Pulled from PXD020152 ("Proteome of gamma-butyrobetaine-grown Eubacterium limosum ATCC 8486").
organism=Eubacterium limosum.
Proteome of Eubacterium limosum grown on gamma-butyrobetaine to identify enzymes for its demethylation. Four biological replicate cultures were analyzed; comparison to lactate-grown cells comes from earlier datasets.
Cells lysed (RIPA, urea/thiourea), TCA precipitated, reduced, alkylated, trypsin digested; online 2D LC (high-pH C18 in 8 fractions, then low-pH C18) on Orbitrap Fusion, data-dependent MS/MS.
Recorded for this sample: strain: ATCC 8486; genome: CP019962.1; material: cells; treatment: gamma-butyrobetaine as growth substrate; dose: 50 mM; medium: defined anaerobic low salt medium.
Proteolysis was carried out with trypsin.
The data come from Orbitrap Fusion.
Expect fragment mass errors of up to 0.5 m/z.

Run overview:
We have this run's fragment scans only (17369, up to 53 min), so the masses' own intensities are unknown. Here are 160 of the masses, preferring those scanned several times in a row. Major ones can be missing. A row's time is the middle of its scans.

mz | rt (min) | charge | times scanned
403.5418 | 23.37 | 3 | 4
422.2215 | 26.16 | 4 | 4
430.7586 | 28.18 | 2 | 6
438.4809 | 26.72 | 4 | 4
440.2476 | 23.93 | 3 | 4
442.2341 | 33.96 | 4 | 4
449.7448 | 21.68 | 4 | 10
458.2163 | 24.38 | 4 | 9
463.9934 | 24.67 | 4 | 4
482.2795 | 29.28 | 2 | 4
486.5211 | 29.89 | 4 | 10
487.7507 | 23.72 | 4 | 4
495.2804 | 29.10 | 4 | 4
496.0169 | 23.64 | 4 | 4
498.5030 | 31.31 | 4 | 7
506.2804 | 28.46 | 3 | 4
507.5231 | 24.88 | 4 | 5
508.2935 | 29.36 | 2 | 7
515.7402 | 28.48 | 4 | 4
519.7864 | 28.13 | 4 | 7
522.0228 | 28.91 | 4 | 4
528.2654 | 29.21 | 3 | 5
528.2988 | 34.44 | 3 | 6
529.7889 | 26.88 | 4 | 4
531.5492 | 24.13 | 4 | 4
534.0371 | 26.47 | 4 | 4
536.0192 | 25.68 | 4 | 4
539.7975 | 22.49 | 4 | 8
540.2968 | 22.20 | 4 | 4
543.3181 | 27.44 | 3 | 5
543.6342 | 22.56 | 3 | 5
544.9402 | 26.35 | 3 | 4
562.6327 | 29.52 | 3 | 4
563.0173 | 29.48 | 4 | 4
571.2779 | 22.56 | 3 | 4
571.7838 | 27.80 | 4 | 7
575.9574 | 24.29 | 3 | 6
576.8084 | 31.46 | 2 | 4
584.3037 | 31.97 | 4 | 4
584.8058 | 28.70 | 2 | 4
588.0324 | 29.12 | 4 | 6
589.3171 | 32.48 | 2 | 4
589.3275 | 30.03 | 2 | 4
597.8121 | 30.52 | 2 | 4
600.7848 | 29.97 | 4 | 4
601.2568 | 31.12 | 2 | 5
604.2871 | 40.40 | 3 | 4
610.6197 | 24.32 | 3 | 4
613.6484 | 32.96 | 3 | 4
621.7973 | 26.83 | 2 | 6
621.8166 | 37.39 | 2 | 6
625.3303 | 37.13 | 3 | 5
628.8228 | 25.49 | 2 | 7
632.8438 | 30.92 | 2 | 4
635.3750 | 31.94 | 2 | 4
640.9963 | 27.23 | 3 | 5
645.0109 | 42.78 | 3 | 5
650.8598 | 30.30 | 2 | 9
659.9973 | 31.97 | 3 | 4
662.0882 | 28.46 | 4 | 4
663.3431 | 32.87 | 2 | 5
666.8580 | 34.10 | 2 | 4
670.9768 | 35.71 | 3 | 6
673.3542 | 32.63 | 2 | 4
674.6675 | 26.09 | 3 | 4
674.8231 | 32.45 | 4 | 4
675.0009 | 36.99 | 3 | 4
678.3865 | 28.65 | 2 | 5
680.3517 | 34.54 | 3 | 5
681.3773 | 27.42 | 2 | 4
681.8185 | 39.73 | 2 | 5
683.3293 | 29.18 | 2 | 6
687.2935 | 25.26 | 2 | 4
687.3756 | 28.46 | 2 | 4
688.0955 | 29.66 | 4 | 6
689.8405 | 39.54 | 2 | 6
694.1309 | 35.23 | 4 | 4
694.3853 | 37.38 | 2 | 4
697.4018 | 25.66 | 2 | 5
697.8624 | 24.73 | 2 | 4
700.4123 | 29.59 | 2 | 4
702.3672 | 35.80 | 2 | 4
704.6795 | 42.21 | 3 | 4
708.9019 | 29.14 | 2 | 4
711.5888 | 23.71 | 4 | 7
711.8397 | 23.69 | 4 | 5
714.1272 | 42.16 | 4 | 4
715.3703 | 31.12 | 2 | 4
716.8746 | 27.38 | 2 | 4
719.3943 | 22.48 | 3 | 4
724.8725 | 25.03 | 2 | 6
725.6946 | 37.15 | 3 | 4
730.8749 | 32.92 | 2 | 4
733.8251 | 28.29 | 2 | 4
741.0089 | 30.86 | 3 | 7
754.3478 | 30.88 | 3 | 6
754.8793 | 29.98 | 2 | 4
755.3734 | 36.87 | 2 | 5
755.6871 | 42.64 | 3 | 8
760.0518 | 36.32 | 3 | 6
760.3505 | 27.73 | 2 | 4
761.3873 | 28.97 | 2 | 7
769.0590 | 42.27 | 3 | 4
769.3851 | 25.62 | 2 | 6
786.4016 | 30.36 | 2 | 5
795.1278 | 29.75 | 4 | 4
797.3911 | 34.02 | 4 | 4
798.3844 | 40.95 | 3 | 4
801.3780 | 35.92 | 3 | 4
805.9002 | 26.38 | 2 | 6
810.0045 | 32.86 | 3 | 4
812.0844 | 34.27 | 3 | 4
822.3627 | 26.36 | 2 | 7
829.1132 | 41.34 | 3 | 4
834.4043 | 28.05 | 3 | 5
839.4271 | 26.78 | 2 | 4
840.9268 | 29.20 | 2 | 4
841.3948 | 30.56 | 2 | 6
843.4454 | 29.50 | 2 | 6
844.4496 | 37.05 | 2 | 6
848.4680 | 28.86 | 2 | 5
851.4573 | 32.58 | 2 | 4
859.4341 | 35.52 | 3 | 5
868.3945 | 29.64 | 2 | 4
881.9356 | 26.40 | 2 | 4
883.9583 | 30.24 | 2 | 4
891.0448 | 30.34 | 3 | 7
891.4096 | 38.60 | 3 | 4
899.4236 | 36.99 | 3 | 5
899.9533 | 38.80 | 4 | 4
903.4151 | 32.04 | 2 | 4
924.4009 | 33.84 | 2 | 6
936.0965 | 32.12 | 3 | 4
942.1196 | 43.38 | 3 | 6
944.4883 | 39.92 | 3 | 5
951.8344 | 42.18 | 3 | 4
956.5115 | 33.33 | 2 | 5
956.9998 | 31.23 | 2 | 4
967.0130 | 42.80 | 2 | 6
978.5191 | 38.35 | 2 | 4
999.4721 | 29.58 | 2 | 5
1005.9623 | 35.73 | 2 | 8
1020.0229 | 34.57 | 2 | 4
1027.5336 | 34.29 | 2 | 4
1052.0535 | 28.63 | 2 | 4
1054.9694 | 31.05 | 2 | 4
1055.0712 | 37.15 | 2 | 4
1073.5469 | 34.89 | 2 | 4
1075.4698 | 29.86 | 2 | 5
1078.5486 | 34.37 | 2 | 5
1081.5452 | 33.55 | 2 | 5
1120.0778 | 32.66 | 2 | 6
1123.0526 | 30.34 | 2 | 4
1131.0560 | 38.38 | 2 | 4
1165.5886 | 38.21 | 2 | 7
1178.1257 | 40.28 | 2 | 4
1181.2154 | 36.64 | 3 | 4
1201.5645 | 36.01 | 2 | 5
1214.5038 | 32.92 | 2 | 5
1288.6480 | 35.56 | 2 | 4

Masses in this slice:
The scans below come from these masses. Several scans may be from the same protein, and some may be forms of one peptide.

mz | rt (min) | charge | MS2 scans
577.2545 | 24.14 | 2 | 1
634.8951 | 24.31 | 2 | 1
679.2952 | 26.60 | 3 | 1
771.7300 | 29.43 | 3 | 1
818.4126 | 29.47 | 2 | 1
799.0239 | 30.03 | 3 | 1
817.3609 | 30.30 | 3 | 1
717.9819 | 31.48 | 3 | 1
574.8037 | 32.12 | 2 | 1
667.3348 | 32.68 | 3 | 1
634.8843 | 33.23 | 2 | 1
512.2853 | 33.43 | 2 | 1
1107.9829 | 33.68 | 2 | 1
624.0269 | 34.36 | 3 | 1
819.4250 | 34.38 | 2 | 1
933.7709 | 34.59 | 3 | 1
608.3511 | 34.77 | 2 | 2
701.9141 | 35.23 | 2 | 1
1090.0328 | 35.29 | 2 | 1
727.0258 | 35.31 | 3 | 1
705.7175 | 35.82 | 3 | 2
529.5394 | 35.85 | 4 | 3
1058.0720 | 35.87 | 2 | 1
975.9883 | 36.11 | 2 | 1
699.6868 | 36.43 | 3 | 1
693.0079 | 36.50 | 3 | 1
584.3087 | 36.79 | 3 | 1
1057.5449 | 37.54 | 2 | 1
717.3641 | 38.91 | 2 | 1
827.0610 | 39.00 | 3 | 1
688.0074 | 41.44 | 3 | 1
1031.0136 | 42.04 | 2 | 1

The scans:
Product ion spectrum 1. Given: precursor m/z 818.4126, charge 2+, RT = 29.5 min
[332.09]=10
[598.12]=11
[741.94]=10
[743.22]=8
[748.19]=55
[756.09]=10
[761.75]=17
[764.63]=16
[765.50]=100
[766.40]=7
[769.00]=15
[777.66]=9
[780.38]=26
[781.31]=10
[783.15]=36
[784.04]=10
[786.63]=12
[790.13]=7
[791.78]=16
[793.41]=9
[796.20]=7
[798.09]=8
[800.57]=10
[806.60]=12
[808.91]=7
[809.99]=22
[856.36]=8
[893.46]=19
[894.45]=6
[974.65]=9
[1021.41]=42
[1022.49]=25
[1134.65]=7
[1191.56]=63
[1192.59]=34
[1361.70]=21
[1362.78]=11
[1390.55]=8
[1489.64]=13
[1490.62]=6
Best match: NC[Carbamidomethyl]GIGIQINQEYVK
Confidence: high, 99%
Peak identities:
y6 780.38
y7 893.46
y8 1021.41
y9 1134.65
y10 1191.56
y12 1361.70
b3 332.09
b7 743.22
b8 856.36
b12 1390.55
b13 1489.64
b6-NH3 598.12
y6+i 781.31
y7+i 894.45
y8+i 1022.49
y10+i 1192.59
y12+i 1362.78
b13+i 1490.62

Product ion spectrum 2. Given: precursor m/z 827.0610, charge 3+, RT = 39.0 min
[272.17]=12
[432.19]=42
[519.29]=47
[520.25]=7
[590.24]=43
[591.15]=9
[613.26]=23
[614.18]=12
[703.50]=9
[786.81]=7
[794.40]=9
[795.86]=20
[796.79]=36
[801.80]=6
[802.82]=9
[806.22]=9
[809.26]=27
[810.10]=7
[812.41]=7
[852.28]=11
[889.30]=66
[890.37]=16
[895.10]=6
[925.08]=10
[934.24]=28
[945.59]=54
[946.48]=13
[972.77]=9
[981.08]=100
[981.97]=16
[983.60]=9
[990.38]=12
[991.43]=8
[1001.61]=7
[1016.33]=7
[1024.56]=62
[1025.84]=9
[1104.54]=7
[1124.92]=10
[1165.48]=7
Best match: VDGELVYITEEQVDDALASC[Carbamidomethyl]PR
Confidence: fairly high, 90%
Peak identities:
y3 432.19
y4 519.29
y5 590.24
y6 703.50
y15^2 852.28
y16^2 934.24
y17^2 983.60
b6 613.26
b9 990.38
b17^2 945.59
b18^2 981.08
b19^2 1024.56
y16-H2O^2 925.08
y2 or b3 272.17
y14^2 or b14^2 795.86
y8 or b8 889.30
y4+i 520.25
y5+i 591.15
b6+i 614.18
b9+i 991.43

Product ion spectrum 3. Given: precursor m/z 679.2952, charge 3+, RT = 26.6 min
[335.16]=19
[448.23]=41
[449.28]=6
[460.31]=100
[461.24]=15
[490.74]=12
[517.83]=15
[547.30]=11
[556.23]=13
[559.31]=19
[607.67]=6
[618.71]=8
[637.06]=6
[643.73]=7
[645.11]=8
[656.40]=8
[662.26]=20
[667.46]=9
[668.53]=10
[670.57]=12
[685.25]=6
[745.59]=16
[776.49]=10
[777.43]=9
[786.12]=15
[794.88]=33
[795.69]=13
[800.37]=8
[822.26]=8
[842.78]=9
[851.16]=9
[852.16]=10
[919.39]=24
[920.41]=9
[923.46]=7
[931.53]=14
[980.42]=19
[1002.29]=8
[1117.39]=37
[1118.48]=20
Best match: KENLAEDSDDPC[Carbamidomethyl]DVLC[Carbamidomethyl]R
Confidence: high, 99%
Peak identities:
y2 335.16
y3 448.23
y4 547.30
y5 662.26
y6 822.26
y7 919.39
y7^2 460.31
y8^2 517.83
y10^2 618.71
y13^2 776.49
b5 556.23
b6 685.25
b7 800.37
b9 1002.29
b10 1117.39
b10^2 559.31
b11^2 607.67
b13^2 745.59
b14^2 794.88
b15^2 851.16
b16^2 931.53
y11-H2O^2 or b6-H2O 667.46
y3+i 449.28
y7+i 920.41
b10+i 1118.48

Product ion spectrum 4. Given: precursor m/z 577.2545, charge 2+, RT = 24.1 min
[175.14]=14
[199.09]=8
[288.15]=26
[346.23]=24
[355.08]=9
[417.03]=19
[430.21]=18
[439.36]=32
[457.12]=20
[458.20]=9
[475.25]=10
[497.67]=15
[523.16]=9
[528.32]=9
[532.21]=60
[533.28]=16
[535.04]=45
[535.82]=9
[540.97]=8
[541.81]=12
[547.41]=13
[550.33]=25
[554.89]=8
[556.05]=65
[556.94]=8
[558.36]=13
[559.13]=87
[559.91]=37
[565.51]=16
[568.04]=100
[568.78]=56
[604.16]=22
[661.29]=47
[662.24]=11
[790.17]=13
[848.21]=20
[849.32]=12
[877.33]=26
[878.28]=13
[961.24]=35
Best match: EFSEEDEIR
Confidence: high, 99%
Peak identities:
y1 175.14
y2 288.15
y4 532.21
y5 661.29
y6 790.17
y7 877.33
y7^2 439.36
b3-H2O 346.23
b5-H2O 604.16
b7-H2O 848.21
b8-H2O 961.24
prec-H2O^2 568.04
y4+i 533.28
y5+i 662.24
b7-H2O+i 849.32
y7+i 878.28

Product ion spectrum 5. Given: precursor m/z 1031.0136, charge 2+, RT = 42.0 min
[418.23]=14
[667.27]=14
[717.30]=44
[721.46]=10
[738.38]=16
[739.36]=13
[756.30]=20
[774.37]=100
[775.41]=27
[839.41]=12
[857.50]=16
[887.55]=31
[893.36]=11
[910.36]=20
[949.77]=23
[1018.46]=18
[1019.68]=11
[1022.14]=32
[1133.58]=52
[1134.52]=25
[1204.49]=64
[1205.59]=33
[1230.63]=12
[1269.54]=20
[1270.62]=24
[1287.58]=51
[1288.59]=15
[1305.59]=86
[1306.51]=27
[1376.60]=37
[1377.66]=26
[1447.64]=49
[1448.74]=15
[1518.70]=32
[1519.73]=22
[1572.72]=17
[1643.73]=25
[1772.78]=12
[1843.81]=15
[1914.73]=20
Best match: TLNDVAAATADMLGDLAEAAK
Confidence: high, 99%
Peak identities:
y4 418.23
y7 717.30
y8 774.37
y9 887.55
y10 1018.46
y11 1133.58
y12 1204.49
y13 1305.59
y14 1376.60
y15 1447.64
y16 1518.70
b8 756.30
b9 857.50
b13 1287.58
b16 1572.72
b17 1643.73
b18 1772.78
b19 1843.81
b20 1914.73
b7-H2O 667.27
b8-H2O 738.38
b9-H2O 839.41
b10-H2O 910.36
b13-H2O 1269.54
b13-NH3 1270.62
prec-H2O^2 1022.14
y8+i 775.41
y11+i 1134.52
y12+i 1205.59
y13+i 1306.51
y14+i 1377.66
y15+i 1448.74
y16+i 1519.73

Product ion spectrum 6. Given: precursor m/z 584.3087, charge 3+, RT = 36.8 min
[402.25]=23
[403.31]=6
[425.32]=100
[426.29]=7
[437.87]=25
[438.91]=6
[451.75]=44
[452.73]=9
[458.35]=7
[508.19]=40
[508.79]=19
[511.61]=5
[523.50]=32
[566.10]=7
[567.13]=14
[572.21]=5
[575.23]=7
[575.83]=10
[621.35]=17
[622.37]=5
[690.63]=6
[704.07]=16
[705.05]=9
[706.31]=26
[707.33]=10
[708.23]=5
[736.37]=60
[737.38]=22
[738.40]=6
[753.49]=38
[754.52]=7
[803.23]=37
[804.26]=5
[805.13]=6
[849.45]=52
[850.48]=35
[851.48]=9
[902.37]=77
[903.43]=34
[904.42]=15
Best match: TPAC[Carbamidomethyl]FEPVIDYIVVK
Confidence: fairly high, 90%
Peak identities:
y4 458.35
y5 621.35
y6 736.37
y7 849.45
y7^2 425.32
y9^2 523.50
b6 706.31
b7^2 402.25
b8 902.37
b8^2 451.75
b9^2 508.19
b12^2 704.07
b13^2 753.49
b7 or b14^2 803.23
y5+i 622.37
b6+i 707.33
y6+i 737.38
y7+i 850.48
b8+i 903.43

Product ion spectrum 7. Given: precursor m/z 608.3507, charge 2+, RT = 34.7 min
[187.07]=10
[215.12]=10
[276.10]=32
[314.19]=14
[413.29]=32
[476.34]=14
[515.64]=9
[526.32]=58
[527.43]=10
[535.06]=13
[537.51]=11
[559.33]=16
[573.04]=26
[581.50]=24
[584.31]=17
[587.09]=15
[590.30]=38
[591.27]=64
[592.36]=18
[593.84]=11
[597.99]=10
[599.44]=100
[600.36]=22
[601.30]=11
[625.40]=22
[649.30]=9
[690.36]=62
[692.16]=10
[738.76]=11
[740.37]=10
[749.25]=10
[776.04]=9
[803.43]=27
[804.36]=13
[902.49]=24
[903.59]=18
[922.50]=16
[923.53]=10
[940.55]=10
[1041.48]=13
Best match: DVVVLVDSLTR
Confidence: high, 99%
Peak identities:
y2 276.10
y4 476.34
y5 591.27
y6 690.36
y7 803.43
y8 902.49
b2 215.12
b3 314.19
b4 413.29
b5 526.32
b6 625.40
b7 740.37
b9 940.55
b10 1041.48
b9-H2O 922.50
a2 187.07
prec-H2O^2 599.44
b5+i 527.43
y5+i 592.36
y7+i 804.36
y8+i 903.59
b9-H2O+i 923.53

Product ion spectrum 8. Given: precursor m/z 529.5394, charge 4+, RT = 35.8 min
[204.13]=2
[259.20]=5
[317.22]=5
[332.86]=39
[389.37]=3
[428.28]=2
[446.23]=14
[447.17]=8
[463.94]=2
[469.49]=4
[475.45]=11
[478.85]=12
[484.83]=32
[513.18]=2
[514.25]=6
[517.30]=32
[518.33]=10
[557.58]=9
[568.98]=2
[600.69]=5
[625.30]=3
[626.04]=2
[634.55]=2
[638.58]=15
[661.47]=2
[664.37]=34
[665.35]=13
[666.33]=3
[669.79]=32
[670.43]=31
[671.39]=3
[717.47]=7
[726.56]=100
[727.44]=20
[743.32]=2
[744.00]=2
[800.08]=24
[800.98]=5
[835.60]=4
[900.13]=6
Best match: TTIVSEKHELEALFAELGK
Confidence: high, 99%
Peak identities:
y2 204.13
y3 317.22
y4 446.23
y5 517.30
y5^2 259.20
y6 664.37
y6^2 332.86
y7^2 389.37
y17^3 638.58
b12^2 669.79
b13^2 726.56
b13^3 484.83
b14^2 800.08
b15^2 835.60
b15^3 557.58
b16^2 900.13
b11-H2O^2 625.30
b13-H2O^2 717.47
y5+i 518.33
y6+i 665.35

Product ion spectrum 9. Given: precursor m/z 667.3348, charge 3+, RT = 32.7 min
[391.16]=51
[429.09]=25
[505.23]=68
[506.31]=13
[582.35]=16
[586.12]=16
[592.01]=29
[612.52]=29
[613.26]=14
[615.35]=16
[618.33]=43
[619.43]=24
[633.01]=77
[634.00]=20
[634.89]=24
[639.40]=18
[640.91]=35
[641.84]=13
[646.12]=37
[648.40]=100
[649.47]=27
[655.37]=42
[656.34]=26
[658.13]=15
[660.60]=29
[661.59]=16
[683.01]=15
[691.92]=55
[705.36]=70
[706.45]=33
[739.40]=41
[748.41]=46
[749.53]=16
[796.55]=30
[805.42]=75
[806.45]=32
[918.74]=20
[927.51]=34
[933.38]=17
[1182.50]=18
Best match: SDYKEITTEDLSLNPFK
Confidence: high, 99%
Peak identities:
y3 391.16
y4 505.23
y5 618.33
y6 705.36
y8 933.38
y10^2 582.35
y11^2 633.01
b10 1182.50
b10^2 592.01
b11^2 648.40
b12^2 691.92
b13^2 748.41
b14^2 805.42
b16^2 927.51
b11-H2O^2 639.40
b12-H2O^2 683.01
b13-H2O^2 739.40
b14-H2O^2 796.55
y4+i 506.31
y6+i 706.45

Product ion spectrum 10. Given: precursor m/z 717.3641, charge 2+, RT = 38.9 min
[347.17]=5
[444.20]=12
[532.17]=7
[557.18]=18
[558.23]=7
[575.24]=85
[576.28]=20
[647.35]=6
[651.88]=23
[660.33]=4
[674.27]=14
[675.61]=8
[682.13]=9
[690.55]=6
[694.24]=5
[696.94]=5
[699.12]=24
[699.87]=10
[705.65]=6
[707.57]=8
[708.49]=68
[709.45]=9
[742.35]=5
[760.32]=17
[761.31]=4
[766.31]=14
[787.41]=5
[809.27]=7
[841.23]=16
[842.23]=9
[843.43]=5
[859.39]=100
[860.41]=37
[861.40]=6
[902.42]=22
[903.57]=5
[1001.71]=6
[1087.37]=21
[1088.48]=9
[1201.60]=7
Best match: TMADIDLVDINTI
Confidence: high, 99%
Peak identities:
y3 347.17
y5 575.24
y6 674.27
y7 787.41
y8 902.42
b5 532.17
b6 647.35
b7 760.32
b8 859.39
b10 1087.37
y5-H2O 557.18
b7-H2O 742.35
prec-H2O^2 708.49
y5+i 576.28
b7+i 761.31
b8+i 860.41
y8+i 903.57
b10+i 1088.48

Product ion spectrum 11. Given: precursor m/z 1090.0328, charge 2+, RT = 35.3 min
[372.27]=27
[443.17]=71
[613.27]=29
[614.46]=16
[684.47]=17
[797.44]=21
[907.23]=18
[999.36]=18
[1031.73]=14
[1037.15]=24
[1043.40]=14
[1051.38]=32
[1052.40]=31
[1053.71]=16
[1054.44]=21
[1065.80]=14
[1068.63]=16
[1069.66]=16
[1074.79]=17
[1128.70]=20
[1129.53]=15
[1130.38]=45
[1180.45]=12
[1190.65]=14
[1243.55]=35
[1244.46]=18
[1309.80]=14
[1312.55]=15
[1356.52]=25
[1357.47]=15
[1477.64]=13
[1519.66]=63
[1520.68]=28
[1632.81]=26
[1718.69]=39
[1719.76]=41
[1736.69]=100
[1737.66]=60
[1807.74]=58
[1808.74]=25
Best match: C[Carbamidomethyl]GEISIYLDESDLAGIAPQK
Confidence: high, 99%
Peak identities:
y3 372.27
y4 443.17
y6 613.27
y7 684.47
y8 797.44
y10 999.36
y12 1243.55
y13 1356.52
y14 1519.66
y15 1632.81
y16 1719.76
b9 1051.38
b10 1180.45
b16 1736.69
b17 1807.74
b13-H2O 1477.64
b16-H2O 1718.69
y12+i 1244.46
y13+i 1357.47
y14+i 1520.68
b16+i 1737.66
b17+i 1808.74

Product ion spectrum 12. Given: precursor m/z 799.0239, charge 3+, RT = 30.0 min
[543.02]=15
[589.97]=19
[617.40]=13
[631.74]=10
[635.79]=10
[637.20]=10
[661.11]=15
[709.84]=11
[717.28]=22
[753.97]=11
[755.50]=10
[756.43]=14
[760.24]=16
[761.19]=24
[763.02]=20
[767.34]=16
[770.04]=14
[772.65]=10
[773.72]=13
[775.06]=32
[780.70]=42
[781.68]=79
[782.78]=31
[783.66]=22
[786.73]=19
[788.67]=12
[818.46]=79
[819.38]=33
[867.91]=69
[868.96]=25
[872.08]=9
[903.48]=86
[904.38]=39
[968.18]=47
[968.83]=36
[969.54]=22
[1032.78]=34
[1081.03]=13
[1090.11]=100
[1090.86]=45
Best match: DTDEEAVSDAEIIEEEETKDK
Confidence: fairly high, 90%
Peak identities:
y10^2 617.40
y12^2 717.28
y13^2 775.06
y14^2 818.46
y15^2 867.91
y16^2 903.48
y17^2 968.18
y18^2 1032.78
y19^2 1090.11
b5 589.97
b6 661.11
b7 760.24

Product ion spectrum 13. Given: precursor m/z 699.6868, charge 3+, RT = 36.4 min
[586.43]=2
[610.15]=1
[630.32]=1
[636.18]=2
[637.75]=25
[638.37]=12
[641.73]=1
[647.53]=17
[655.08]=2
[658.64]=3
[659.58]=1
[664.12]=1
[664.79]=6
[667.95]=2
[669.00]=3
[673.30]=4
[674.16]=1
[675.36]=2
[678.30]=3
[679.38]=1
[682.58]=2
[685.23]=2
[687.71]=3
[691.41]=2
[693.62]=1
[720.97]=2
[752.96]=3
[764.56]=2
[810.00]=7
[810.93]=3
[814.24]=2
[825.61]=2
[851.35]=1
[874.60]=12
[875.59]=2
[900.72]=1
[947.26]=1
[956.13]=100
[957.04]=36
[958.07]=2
Best match: SVYENVAYAMEIIGRPER
Confidence: fairly high, 90%
Peak identities:
y11^2 667.95
y13^2 752.96
y14^2 810.00
y15^2 874.60
y16^2 956.13
y16^3 637.75

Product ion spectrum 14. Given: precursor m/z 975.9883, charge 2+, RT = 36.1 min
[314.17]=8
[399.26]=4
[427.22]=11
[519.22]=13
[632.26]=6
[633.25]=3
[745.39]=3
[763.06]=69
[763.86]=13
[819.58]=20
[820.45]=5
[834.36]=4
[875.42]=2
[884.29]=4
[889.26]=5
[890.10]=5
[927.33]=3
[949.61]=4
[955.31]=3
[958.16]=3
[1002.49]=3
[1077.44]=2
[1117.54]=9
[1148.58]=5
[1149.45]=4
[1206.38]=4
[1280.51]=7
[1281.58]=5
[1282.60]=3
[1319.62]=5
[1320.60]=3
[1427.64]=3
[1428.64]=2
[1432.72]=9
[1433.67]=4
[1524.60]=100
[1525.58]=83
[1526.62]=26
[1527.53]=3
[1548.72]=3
Best match: ALEIPFYDQELIDEGAK
Confidence: high, 99%
Peak identities:
y5 519.22
y6 632.26
y7 745.39
y9 1002.49
y10 1117.54
y11 1280.51
y12 1427.64
y13 1524.60
y13^2 763.06
y14^2 819.58
b3 314.17
b4 427.22
b7 834.36
b8 949.61
b9 1077.44
b11 1319.62
b12 1432.72
a4 399.26
y6+i 633.25
y11+i 1281.58
b11+i 1320.60
y12+i 1428.64
b12+i 1433.67
y13+i 1525.58

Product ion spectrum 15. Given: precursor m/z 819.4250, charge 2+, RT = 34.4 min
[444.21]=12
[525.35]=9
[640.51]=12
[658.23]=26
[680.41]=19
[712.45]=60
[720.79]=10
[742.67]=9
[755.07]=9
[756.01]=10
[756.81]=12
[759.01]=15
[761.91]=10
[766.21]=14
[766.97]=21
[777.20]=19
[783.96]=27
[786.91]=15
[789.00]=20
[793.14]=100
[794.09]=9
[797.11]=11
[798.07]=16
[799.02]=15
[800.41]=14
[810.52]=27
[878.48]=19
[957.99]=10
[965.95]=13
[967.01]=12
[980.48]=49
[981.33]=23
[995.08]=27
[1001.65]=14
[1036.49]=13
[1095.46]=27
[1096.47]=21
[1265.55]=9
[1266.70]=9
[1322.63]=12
Best match: TLTGGLDPESLYFPK
Confidence: fairly high, 90%
Peak identities:
y8 980.48
y9 1095.46
y11 1265.55
y12 1322.63
y13^2 712.45
b7 658.23
b6-H2O 525.35
prec-H2O^2 810.52
y8+i 981.33
y9+i 1096.47
y11+i 1266.70

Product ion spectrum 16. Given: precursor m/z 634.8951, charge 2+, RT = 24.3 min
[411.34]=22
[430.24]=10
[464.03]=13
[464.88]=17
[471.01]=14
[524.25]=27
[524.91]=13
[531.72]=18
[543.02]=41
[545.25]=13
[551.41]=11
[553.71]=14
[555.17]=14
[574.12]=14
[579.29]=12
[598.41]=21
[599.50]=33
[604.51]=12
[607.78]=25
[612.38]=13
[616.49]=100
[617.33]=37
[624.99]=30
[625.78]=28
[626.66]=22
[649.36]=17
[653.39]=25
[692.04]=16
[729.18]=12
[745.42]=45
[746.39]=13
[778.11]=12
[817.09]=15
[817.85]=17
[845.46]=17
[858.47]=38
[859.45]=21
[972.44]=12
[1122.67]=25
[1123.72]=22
Best match: no reliable match

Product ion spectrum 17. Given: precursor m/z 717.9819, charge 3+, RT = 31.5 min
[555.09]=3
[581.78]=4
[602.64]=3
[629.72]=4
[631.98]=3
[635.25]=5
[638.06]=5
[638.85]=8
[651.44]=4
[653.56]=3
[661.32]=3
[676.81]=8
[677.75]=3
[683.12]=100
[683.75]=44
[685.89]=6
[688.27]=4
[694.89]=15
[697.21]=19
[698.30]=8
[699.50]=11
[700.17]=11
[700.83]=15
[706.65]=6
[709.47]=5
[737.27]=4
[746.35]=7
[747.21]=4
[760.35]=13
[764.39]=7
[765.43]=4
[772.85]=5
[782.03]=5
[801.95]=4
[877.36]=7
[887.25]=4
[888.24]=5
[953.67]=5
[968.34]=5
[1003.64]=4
Relative to scan 12, the neutral mass is about 243.13 Da lighter. The peaks in common include scan 12's b6 and b7. Shifted by that mass, divided by the ion's charge: that scan's y14^2 to 697.21 (y12^2 here), y16^2 to 782.03 (y14^2 here).
Best match: DTDEEAVSDAEIIEEEETK
Confidence: fairly high, 90%
Peak identities:
y5 635.25
y6 764.39
y7 877.36
y12^2 697.21
y14^2 782.03
b6 661.32
b7 760.35
b13^2 694.89
y6+i 765.43

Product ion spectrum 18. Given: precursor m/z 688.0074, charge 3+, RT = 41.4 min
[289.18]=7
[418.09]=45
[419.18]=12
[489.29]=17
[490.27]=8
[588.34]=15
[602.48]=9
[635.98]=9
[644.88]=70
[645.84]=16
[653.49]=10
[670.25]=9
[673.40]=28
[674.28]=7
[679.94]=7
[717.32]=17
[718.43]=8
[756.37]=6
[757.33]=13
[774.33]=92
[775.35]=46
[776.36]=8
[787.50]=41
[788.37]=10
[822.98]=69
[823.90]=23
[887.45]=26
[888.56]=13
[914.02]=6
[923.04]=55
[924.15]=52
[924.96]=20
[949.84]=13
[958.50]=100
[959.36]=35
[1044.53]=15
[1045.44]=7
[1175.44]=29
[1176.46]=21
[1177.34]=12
Relative to scan 5, the neutral mass is about 0.99 Da heavier. Recurring here: that scan's y4, y7, y8 and y9.
Best match: TLN[Deamidated]DVAAATADMLGDLAEAAK
Confidence: fairly high, 85%
Alternative assignments: something else [very low, 15%]
Peak identities:
y3 289.18
y4 418.09
y5 489.29
y7 717.32
y8 774.33
y9 887.45
y13^2 653.49
b8 757.33
b11 1044.53
b12 1175.44
b12^2 588.34
b13^2 644.88
b14^2 673.40
b16^2 787.50
b17^2 822.98
b19^2 923.04
b20^2 958.50
y8-H2O 756.37
y14-H2O^2 679.94
b13-H2O^2 635.98
b19-H2O^2 914.02
y6 or y12^2 602.48
y4+i 419.18
y5+i 490.27
y7+i 718.43
y8+i 775.35
y9+i 888.56
b11+i 1045.44
b12+i 1176.46

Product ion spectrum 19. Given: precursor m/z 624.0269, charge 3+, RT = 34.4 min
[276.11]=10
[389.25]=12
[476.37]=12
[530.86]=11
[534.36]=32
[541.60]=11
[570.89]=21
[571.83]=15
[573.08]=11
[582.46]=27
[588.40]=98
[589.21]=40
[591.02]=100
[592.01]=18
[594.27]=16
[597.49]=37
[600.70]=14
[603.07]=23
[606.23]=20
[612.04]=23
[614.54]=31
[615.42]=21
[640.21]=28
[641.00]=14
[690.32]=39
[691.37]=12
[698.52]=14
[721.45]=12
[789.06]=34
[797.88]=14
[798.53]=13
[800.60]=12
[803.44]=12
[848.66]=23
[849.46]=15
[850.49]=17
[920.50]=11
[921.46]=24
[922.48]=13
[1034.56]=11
Compared with scan 7, the neutral mass is about 654.37 Da heavier. Shared peaks include scan 7's y2, y4, y6 and y7.
Best match: LVEQGKDVVVLVDSLTR
Confidence: fairly high, 90%
Peak identities:
y2 276.11
y3 389.25
y4 476.37
y6 690.32
y7 803.44
b10^2 534.36
b11^2 591.02
b15^2 797.88
b16^2 848.66
b15-H2O^2 789.06
y6+i 691.37

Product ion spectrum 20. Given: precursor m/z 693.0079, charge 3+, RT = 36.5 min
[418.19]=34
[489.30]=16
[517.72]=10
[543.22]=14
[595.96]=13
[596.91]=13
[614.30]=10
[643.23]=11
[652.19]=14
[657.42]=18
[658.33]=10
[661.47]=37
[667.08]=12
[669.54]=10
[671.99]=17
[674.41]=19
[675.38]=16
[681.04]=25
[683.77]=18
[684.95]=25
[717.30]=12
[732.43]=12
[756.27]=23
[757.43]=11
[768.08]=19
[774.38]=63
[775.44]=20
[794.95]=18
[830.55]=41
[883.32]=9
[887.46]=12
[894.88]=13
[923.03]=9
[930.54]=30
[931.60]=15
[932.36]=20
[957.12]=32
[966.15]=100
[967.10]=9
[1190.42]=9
Relative to scan 5, this peptide measures about 15.99 Da heavier. Recurring here: that scan's b8, y4, y7, y8 and y9.
Best match: TLNDVAAATADM[Oxidation]LGDLAEAAK
Confidence: high, 99%
Peak identities:
y4 418.19
y5 489.30
y7 717.30
y8 774.38
y9 887.46
y10^2 517.72
y13^2 661.47
y15^2 732.43
y16^2 768.08
y19^2 932.36
b5 543.22
b6 614.30
b8 756.27
b12 1190.42
b12^2 595.96
b14^2 681.04
b16^2 794.95
b17^2 830.55
b18^2 894.88
b19^2 930.54
b20^2 966.15
y19-H2O^2 923.03
b13-H2O^2 643.23
b14-H2O^2 671.99
b20-H2O^2 957.12
b13^2 or y13-H2O^2 652.19
b8+i 757.43
y8+i 775.44

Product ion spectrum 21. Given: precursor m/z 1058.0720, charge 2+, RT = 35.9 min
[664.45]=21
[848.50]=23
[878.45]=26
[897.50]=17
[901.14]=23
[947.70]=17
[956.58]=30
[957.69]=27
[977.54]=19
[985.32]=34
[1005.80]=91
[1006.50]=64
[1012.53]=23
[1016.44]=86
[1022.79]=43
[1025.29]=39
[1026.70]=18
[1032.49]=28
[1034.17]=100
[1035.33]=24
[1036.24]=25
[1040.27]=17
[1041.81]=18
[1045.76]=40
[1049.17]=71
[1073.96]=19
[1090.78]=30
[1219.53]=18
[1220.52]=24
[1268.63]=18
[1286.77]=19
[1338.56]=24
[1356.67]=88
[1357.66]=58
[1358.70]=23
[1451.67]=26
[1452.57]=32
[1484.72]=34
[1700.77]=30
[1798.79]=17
Best match: TTIVSEKHELEALFAELGK
Confidence: high, 99%
Peak identities:
y6 664.45
y8 848.50
y9 977.54
y11 1219.53
y12 1356.67
y13 1484.72
y15 1700.77
b9 1025.29
b12 1338.56
b13 1451.67
b16 1798.79
b17^2 956.58
b8-H2O 878.45
prec-H2O^2 1049.17
y12+i 1357.66

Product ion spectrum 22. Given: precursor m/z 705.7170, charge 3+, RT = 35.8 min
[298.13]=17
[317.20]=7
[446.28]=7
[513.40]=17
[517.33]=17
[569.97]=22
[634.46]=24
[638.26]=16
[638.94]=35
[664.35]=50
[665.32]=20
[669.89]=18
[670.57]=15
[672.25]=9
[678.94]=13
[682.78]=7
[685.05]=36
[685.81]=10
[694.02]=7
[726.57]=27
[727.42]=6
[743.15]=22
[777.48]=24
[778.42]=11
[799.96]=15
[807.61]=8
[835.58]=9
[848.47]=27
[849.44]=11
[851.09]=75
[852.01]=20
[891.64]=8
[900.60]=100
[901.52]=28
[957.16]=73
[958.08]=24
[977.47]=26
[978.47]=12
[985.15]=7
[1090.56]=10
The same neutral mass as scan 21, in a different charge state and at about the same time. Recurring here: scan 21's y6, y8 and y9.
Best match: TTIVSEKHELEALFAELGK
Confidence: high, 99%
Peak identities:
y3 317.20
y4 446.28
y5 517.33
y6 664.35
y7 777.48
y8 848.47
y9 977.47
y10 1090.56
y12^2 678.94
y13^2 743.15
y14^2 807.61
y15^2 851.09
y16^2 900.60
y17^2 957.16
y18^3 672.25
b9^2 513.40
b10^2 569.97
b11^2 634.46
b13^2 726.57
b14^2 799.96
b15^2 835.58
b18^2 985.15
b3-H2O 298.13
b17^3 or y17^3 638.26
b12^2 or y12-H2O^2 669.89
y6+i 665.32
y7+i 778.42
y8+i 849.44
y9+i 978.47

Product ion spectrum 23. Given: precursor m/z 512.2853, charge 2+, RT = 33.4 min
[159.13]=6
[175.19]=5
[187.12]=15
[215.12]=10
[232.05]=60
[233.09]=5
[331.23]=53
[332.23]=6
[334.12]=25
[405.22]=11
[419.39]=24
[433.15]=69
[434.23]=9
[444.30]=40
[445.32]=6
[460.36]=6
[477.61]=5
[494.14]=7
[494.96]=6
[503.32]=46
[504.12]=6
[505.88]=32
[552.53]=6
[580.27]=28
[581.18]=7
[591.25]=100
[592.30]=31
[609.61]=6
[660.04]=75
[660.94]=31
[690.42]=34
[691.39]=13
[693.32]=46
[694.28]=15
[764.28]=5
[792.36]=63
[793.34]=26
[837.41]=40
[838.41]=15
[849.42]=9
Best match: GEFVFLVGR
Confidence: high, 99%
Peak identities:
y1 175.19
y2 232.05
y3 331.23
y4 444.30
y5 591.25
y6 690.42
y7 837.41
y7^2 419.39
b2 187.12
b3 334.12
b4 433.15
b5 580.27
b6 693.32
b7 792.36
b8 849.42
y2-NH3 215.12
a2 159.13
a4 405.22
prec-H2O^2 503.32
b4+i 434.23
y4+i 445.32
b5+i 581.18
y5+i 592.30
y6+i 691.39
b6+i 694.28
b7+i 793.34
y7+i 838.41

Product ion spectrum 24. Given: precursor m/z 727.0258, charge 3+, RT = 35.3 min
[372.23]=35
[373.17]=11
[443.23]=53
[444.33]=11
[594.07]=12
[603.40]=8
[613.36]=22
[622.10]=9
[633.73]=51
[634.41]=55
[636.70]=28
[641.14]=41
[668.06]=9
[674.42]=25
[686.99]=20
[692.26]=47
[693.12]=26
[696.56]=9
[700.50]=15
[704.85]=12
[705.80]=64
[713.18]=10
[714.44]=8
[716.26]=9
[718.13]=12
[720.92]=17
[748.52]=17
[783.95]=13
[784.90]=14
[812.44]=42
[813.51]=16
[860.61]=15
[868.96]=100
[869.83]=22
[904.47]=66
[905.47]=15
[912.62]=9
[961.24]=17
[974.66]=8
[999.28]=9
The same neutral mass as scan 11, at another charge and at about the same time. The peaks in common include scan 11's y3, y4 and y6.
Best match: C[Carbamidomethyl]GEISIYLDESDLAGIAPQK
Confidence: fairly high, 90%
Peak identities:
y3 372.23
y4 443.23
y6 613.36
y9 912.62
y16^2 860.61
b11^2 634.41
b12^2 692.26
b13^2 748.52
b14^2 783.95
b15^2 812.44
b16^2 868.96
b17^2 904.47
y3+i 373.17
y4+i 444.33

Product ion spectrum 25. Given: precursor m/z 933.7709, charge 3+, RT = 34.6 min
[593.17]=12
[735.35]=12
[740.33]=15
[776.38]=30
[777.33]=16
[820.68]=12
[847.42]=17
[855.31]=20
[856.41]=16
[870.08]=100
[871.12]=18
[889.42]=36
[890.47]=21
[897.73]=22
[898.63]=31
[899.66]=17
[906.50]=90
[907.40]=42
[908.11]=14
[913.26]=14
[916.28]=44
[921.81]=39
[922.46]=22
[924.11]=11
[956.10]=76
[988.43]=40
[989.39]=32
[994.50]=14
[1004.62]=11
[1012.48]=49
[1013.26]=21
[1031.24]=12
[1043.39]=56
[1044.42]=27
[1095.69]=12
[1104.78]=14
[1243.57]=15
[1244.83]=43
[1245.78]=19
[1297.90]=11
Best match: ELGYEAIIVNNNPETVSTDFDTSDR
Confidence: fairly high, 90%
Peak identities:
y5 593.17
y6 740.33
y7 855.31
y9 1043.39
y11 1243.57
y13^2 735.35
y16^2 906.50
y17^2 956.10
y18^2 1012.48
y20^2 1104.78
b7 776.38
b8 889.42
b9 988.43
b17^2 922.46
b16-H2O^2 870.08
b7+i 777.33
b8+i 890.47
b9+i 989.39
y9+i 1044.42

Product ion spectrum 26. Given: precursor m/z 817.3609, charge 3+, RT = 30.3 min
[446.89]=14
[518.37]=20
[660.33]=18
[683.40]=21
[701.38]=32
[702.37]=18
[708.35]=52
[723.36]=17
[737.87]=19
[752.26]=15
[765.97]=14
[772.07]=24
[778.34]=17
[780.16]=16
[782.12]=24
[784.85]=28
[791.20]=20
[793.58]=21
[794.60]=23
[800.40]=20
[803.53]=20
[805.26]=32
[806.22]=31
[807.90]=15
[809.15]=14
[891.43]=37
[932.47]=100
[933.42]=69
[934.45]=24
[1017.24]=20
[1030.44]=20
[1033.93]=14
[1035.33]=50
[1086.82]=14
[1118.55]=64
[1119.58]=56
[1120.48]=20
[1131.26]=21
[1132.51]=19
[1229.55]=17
Best match: NVGEMEDAN[Deamidated]GIGQVGSPAC[Carbamidomethyl]GDIMK
Confidence: low, 40%
Alternative assignments: N[Deamidated]VGEMEDANGIGQVGSPAC[Carbamidomethyl]GDIMK [very low, 30%]; something else [very low, 30%]
The fragments leave the site open.
Peak identities under the best match:
y6 723.36
y8 891.43
y10 1035.33
y10^2 518.37
b11 1131.26
b14^2 708.35
b16^2 780.16
b21^2 1030.44
b22^2 1086.82
y13^2 or b6 660.33

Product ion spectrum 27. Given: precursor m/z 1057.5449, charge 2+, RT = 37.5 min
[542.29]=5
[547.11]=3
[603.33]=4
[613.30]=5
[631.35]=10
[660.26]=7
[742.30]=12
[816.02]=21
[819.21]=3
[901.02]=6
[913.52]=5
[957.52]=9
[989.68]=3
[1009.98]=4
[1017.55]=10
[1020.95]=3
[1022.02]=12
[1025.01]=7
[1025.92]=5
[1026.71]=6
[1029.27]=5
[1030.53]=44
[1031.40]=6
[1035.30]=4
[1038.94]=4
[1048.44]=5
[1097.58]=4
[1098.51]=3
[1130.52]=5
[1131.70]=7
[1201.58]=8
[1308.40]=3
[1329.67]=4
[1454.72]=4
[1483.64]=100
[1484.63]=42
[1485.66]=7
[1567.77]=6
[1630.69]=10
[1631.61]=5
Best match: AELGLFPGQALDLEIEQDR
Confidence: high, 99%
Peak identities:
y4 547.11
y5 660.26
y8 1017.55
y9 1130.52
y10 1201.58
y11 1329.67
y13 1483.64
y13^2 742.30
y14 1630.69
y14^2 816.02
y16^2 901.02
y17^2 957.52
y18^2 1022.02
b6 631.35
b9 913.52
b11 1097.58
b14 1454.72
b15 1567.77
b6-H2O 613.30
a6 603.33
prec-H2O^2 1048.44
b11+i 1098.51
y13+i 1484.63
y14+i 1631.61

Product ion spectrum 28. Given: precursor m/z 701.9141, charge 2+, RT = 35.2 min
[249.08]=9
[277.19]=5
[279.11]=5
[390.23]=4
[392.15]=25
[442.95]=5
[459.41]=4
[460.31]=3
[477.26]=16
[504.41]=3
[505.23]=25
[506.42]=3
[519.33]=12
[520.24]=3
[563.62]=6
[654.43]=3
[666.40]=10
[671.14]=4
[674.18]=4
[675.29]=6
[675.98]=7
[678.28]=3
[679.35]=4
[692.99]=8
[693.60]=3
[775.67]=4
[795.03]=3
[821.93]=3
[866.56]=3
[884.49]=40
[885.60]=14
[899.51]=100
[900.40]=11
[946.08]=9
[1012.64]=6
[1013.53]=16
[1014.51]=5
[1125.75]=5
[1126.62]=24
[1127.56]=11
Best match: IYIEPLTLDVVK
Confidence: fairly high, 90%
Peak identities:
y8 884.49
y8^2 442.95
y9 1013.53
y10 1126.62
b2 277.19
b3 390.23
b4 519.33
y8-H2O 866.56
a2 249.08
prec-H2O^2 692.99
b4+i 520.24
y8+i 885.60
y9+i 1014.51
y10+i 1127.56

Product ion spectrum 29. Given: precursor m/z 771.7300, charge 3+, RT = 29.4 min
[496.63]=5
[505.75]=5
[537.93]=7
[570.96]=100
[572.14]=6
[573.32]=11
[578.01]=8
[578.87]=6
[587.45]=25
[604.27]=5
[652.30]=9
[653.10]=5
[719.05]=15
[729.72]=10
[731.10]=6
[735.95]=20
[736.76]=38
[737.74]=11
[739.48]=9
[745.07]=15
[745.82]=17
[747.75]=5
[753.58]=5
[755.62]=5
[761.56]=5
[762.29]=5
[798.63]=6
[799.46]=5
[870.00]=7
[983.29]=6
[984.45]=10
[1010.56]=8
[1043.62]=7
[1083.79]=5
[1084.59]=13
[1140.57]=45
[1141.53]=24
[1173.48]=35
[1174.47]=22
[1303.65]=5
Best match: AGVHSGDSISVYPPQTLSQEIK
Confidence: fairly high, 90%
Peak identities:
y5 604.27
y10 1140.57
y10^2 570.96
y11 1303.65
y11^2 652.30
y13^2 745.82
b11 1010.56
b11^2 505.75
b12 1173.48
b12^2 587.45
b15-H2O^2 739.48
y13-H2O^2 or y13-NH3^2 736.76
y10+i 1141.53
b12+i 1174.47

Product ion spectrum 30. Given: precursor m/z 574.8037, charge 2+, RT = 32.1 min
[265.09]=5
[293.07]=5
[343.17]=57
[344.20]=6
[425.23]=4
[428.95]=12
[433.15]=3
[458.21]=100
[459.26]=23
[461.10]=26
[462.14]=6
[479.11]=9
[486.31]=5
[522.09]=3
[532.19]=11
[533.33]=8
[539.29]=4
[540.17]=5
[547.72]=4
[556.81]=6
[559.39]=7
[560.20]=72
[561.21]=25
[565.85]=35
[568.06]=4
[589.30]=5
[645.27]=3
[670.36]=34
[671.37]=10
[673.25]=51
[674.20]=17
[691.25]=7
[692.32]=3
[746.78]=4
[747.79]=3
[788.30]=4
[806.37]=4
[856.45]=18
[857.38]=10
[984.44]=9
Best match: EYWVIDPVK
Confidence: high, 99%
Peak identities:
y3 343.17
y4 458.21
y6 670.36
y7 856.45
y7^2 428.95
b2 293.07
b3 479.11
b5 691.25
b6 806.37
b3-H2O 461.10
b4-H2O 560.20
b5-H2O 673.25
b6-H2O 788.30
b8-H2O 984.44
a2 265.09
prec-H2O^2 565.85
y4+i 459.26
b4-H2O+i 561.21
y6+i 671.37
b5-H2O+i 674.20
b5+i 692.32
y7+i 857.38

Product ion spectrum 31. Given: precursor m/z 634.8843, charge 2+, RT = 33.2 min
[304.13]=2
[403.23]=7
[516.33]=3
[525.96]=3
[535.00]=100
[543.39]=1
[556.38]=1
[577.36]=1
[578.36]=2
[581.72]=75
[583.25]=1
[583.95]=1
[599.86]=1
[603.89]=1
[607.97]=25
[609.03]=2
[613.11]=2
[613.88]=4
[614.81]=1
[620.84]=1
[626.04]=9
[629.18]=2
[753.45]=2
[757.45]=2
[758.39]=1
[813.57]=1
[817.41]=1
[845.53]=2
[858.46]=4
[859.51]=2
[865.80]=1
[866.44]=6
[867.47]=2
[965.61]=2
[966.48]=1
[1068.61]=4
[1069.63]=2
Best match: LSPITQILVER
Confidence: high, 99%
Peak identities:
y2 304.13
y3 403.23
y4 516.33
y7 858.46
y9 1068.61
y9^2 535.00
b7 753.45
b8 866.44
b9 965.61
y9-H2O^2 525.96
prec-H2O^2 626.04
y7+i 859.51
b8+i 867.47
b9+i 966.48
y9+i 1069.63

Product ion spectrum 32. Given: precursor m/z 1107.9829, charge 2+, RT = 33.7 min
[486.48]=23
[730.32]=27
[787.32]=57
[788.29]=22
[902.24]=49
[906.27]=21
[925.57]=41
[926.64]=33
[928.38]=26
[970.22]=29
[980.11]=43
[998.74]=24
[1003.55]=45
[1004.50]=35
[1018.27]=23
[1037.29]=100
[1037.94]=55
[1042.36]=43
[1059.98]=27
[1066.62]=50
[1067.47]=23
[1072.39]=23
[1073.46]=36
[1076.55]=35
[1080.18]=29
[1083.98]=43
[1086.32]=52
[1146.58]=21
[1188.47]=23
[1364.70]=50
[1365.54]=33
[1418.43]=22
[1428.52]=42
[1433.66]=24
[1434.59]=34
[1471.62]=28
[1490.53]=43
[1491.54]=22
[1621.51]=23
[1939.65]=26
Best match: LYAMDMGPEGFTN[Deamidated]GPELDEK
Confidence: fairly high, 90%
Peak identities:
y6 730.32
y7 787.32
y8 902.24
y9 1003.55
y13 1433.66
y14 1490.53
y15 1621.51
y18^2 970.22
b13 1428.52
b18 1939.65
y7+i 788.29
y9+i 1004.50
y14+i 1491.54

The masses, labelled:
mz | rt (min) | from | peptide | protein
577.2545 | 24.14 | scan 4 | EFSEEDEIR | Bh protein (A0AAC9QSU2)
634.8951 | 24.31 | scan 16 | unknown | -
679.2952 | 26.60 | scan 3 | KENLAEDSDDPC[Carbamidomethyl]DVLC[Carbamidomethyl]R | Uncharacterized protein (A0AAC9QXQ8)
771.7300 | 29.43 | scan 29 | AGVHSGDSISVYPPQTLSQEIK | carB
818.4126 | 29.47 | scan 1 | NC[Carbamidomethyl]GIGIQINQEYVK | Bh protein (A0AAC9QSU2)
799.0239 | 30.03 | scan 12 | DTDEEAVSDAEIIEEEETKDK | Uncharacterized protein (A0AAC9QXQ8)
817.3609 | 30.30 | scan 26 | NVGEMEDAN[Deamidated]GIGQVGSPAC[Carbamidomethyl]GDIMK (only a guess) | Iron-sulfur cluster assembly scaffold protein NifU (A0AAC9QTJ5), if the peptide is right
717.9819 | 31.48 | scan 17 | DTDEEAVSDAEIIEEEETK | Uncharacterized protein (A0AAC9QXQ8)
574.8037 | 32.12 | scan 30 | EYWVIDPVK | Putative restriction endonuclease domain-containing protein (A0AAC9QTM2)
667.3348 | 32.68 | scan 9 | SDYKEITTEDLSLNPFK | Flavin reductase family protein (A0ABT5UIG8)
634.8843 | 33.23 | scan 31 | LSPITQILVER | carB
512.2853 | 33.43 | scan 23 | GEFVFLVGR | ftsE
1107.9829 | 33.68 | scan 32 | LYAMDMGPEGFTN[Deamidated]GPELDEK | Flavin reductase family protein (A0ABT5UIG8)
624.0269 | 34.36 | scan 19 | LVEQGKDVVVLVDSLTR | rho
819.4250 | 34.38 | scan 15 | TLTGGLDPESLYFPK | rho
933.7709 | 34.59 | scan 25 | ELGYEAIIVNNNPETVSTDFDTSDR | carB
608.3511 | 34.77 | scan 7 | DVVVLVDSLTR | rho
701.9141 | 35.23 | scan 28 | IYIEPLTLDVVK | carB
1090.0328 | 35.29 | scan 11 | C[Carbamidomethyl]GEISIYLDESDLAGIAPQK | Nucleic acid-binding protein (A0AAC9QUE9)
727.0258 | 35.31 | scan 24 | C[Carbamidomethyl]GEISIYLDESDLAGIAPQK | Nucleic acid-binding protein (A0AAC9QUE9)
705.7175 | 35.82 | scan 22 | TTIVSEKHELEALFAELGK | Uncharacterized protein (A0AAC9QXQ8)
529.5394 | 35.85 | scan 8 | TTIVSEKHELEALFAELGK | Uncharacterized protein (A0AAC9QXQ8)
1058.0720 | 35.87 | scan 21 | TTIVSEKHELEALFAELGK | Uncharacterized protein (A0AAC9QXQ8)
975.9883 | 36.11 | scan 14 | ALEIPFYDQELIDEGAK | Cytidylate kinase (A0AAC9W5E0)
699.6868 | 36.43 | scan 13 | SVYENVAYAMEIIGRPER | ftsE
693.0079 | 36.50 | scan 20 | TLNDVAAATADM[Oxidation]LGDLAEAAK | Uncharacterized protein (A0AAC9QXQ8)
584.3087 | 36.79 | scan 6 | TPAC[Carbamidomethyl]FEPVIDYIVVK | carB
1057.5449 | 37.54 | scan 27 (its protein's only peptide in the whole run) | AELGLFPGQALDLEIEQDR | SpoVT-AbrB domain-containing protein (A0AAC9QSY8) (rests on one peptide)
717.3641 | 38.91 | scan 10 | TMADIDLVDINTI | carB
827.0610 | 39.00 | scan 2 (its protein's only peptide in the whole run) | VDGELVYITEEQVDDALASC[Carbamidomethyl]PR | Trimethylamine methyltransferase family protein (A0ABT5US42) (rests on one peptide)
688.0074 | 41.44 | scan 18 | TLN[Deamidated]DVAAATADMLGDLAEAAK | Uncharacterized protein (A0AAC9QXQ8)
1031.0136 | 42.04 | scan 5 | TLNDVAAATADMLGDLAEAAK | Uncharacterized protein (A0AAC9QXQ8)

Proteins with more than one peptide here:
- Scans 1 and 4: 2 peptides of Bh protein (B2M23_06005, A0AAC9QSU2). These scans cover residues 38-51 and 98-106 of its 106 residues.
- Scans 3, 5, 8, 12, 17, 18, 20, 21 and 22: 5 peptides of Uncharacterized protein (B2M23_20060, A0AAC9QXQ8). These scans cover residues 10-30, 33-51, 58-74 and 113-133 of its 139 residues.
- Scans 6, 10, 25, 28, 29 and 31: 6 peptides of Carbamoyl phosphate synthase large chain (carB, A0AAC9QTF9). These scans cover residues 64-75, 198-208, 342-356, 586-610, 779-800 and 1056-1068 of its 1068 residues.
- Scans 7, 15 and 19: 3 peptides of Transcription termination factor Rho (rho, A0AAC9QTK4). These scans cover residues 448-464 and 479-493 of its 617 residues.
- Scans 9 and 32: 2 peptides of Flavin reductase family protein (PTZ04_00265, A0ABT5UIG8). These scans cover residues 2-18 and 128-147 of its 170 residues.
- Scans 13 and 23: 2 peptides of Cell division ATP-binding protein FtsE (ftsE, A0AAC9QW66). These scans cover residues 29-37 and 96-113 of its 229 residues.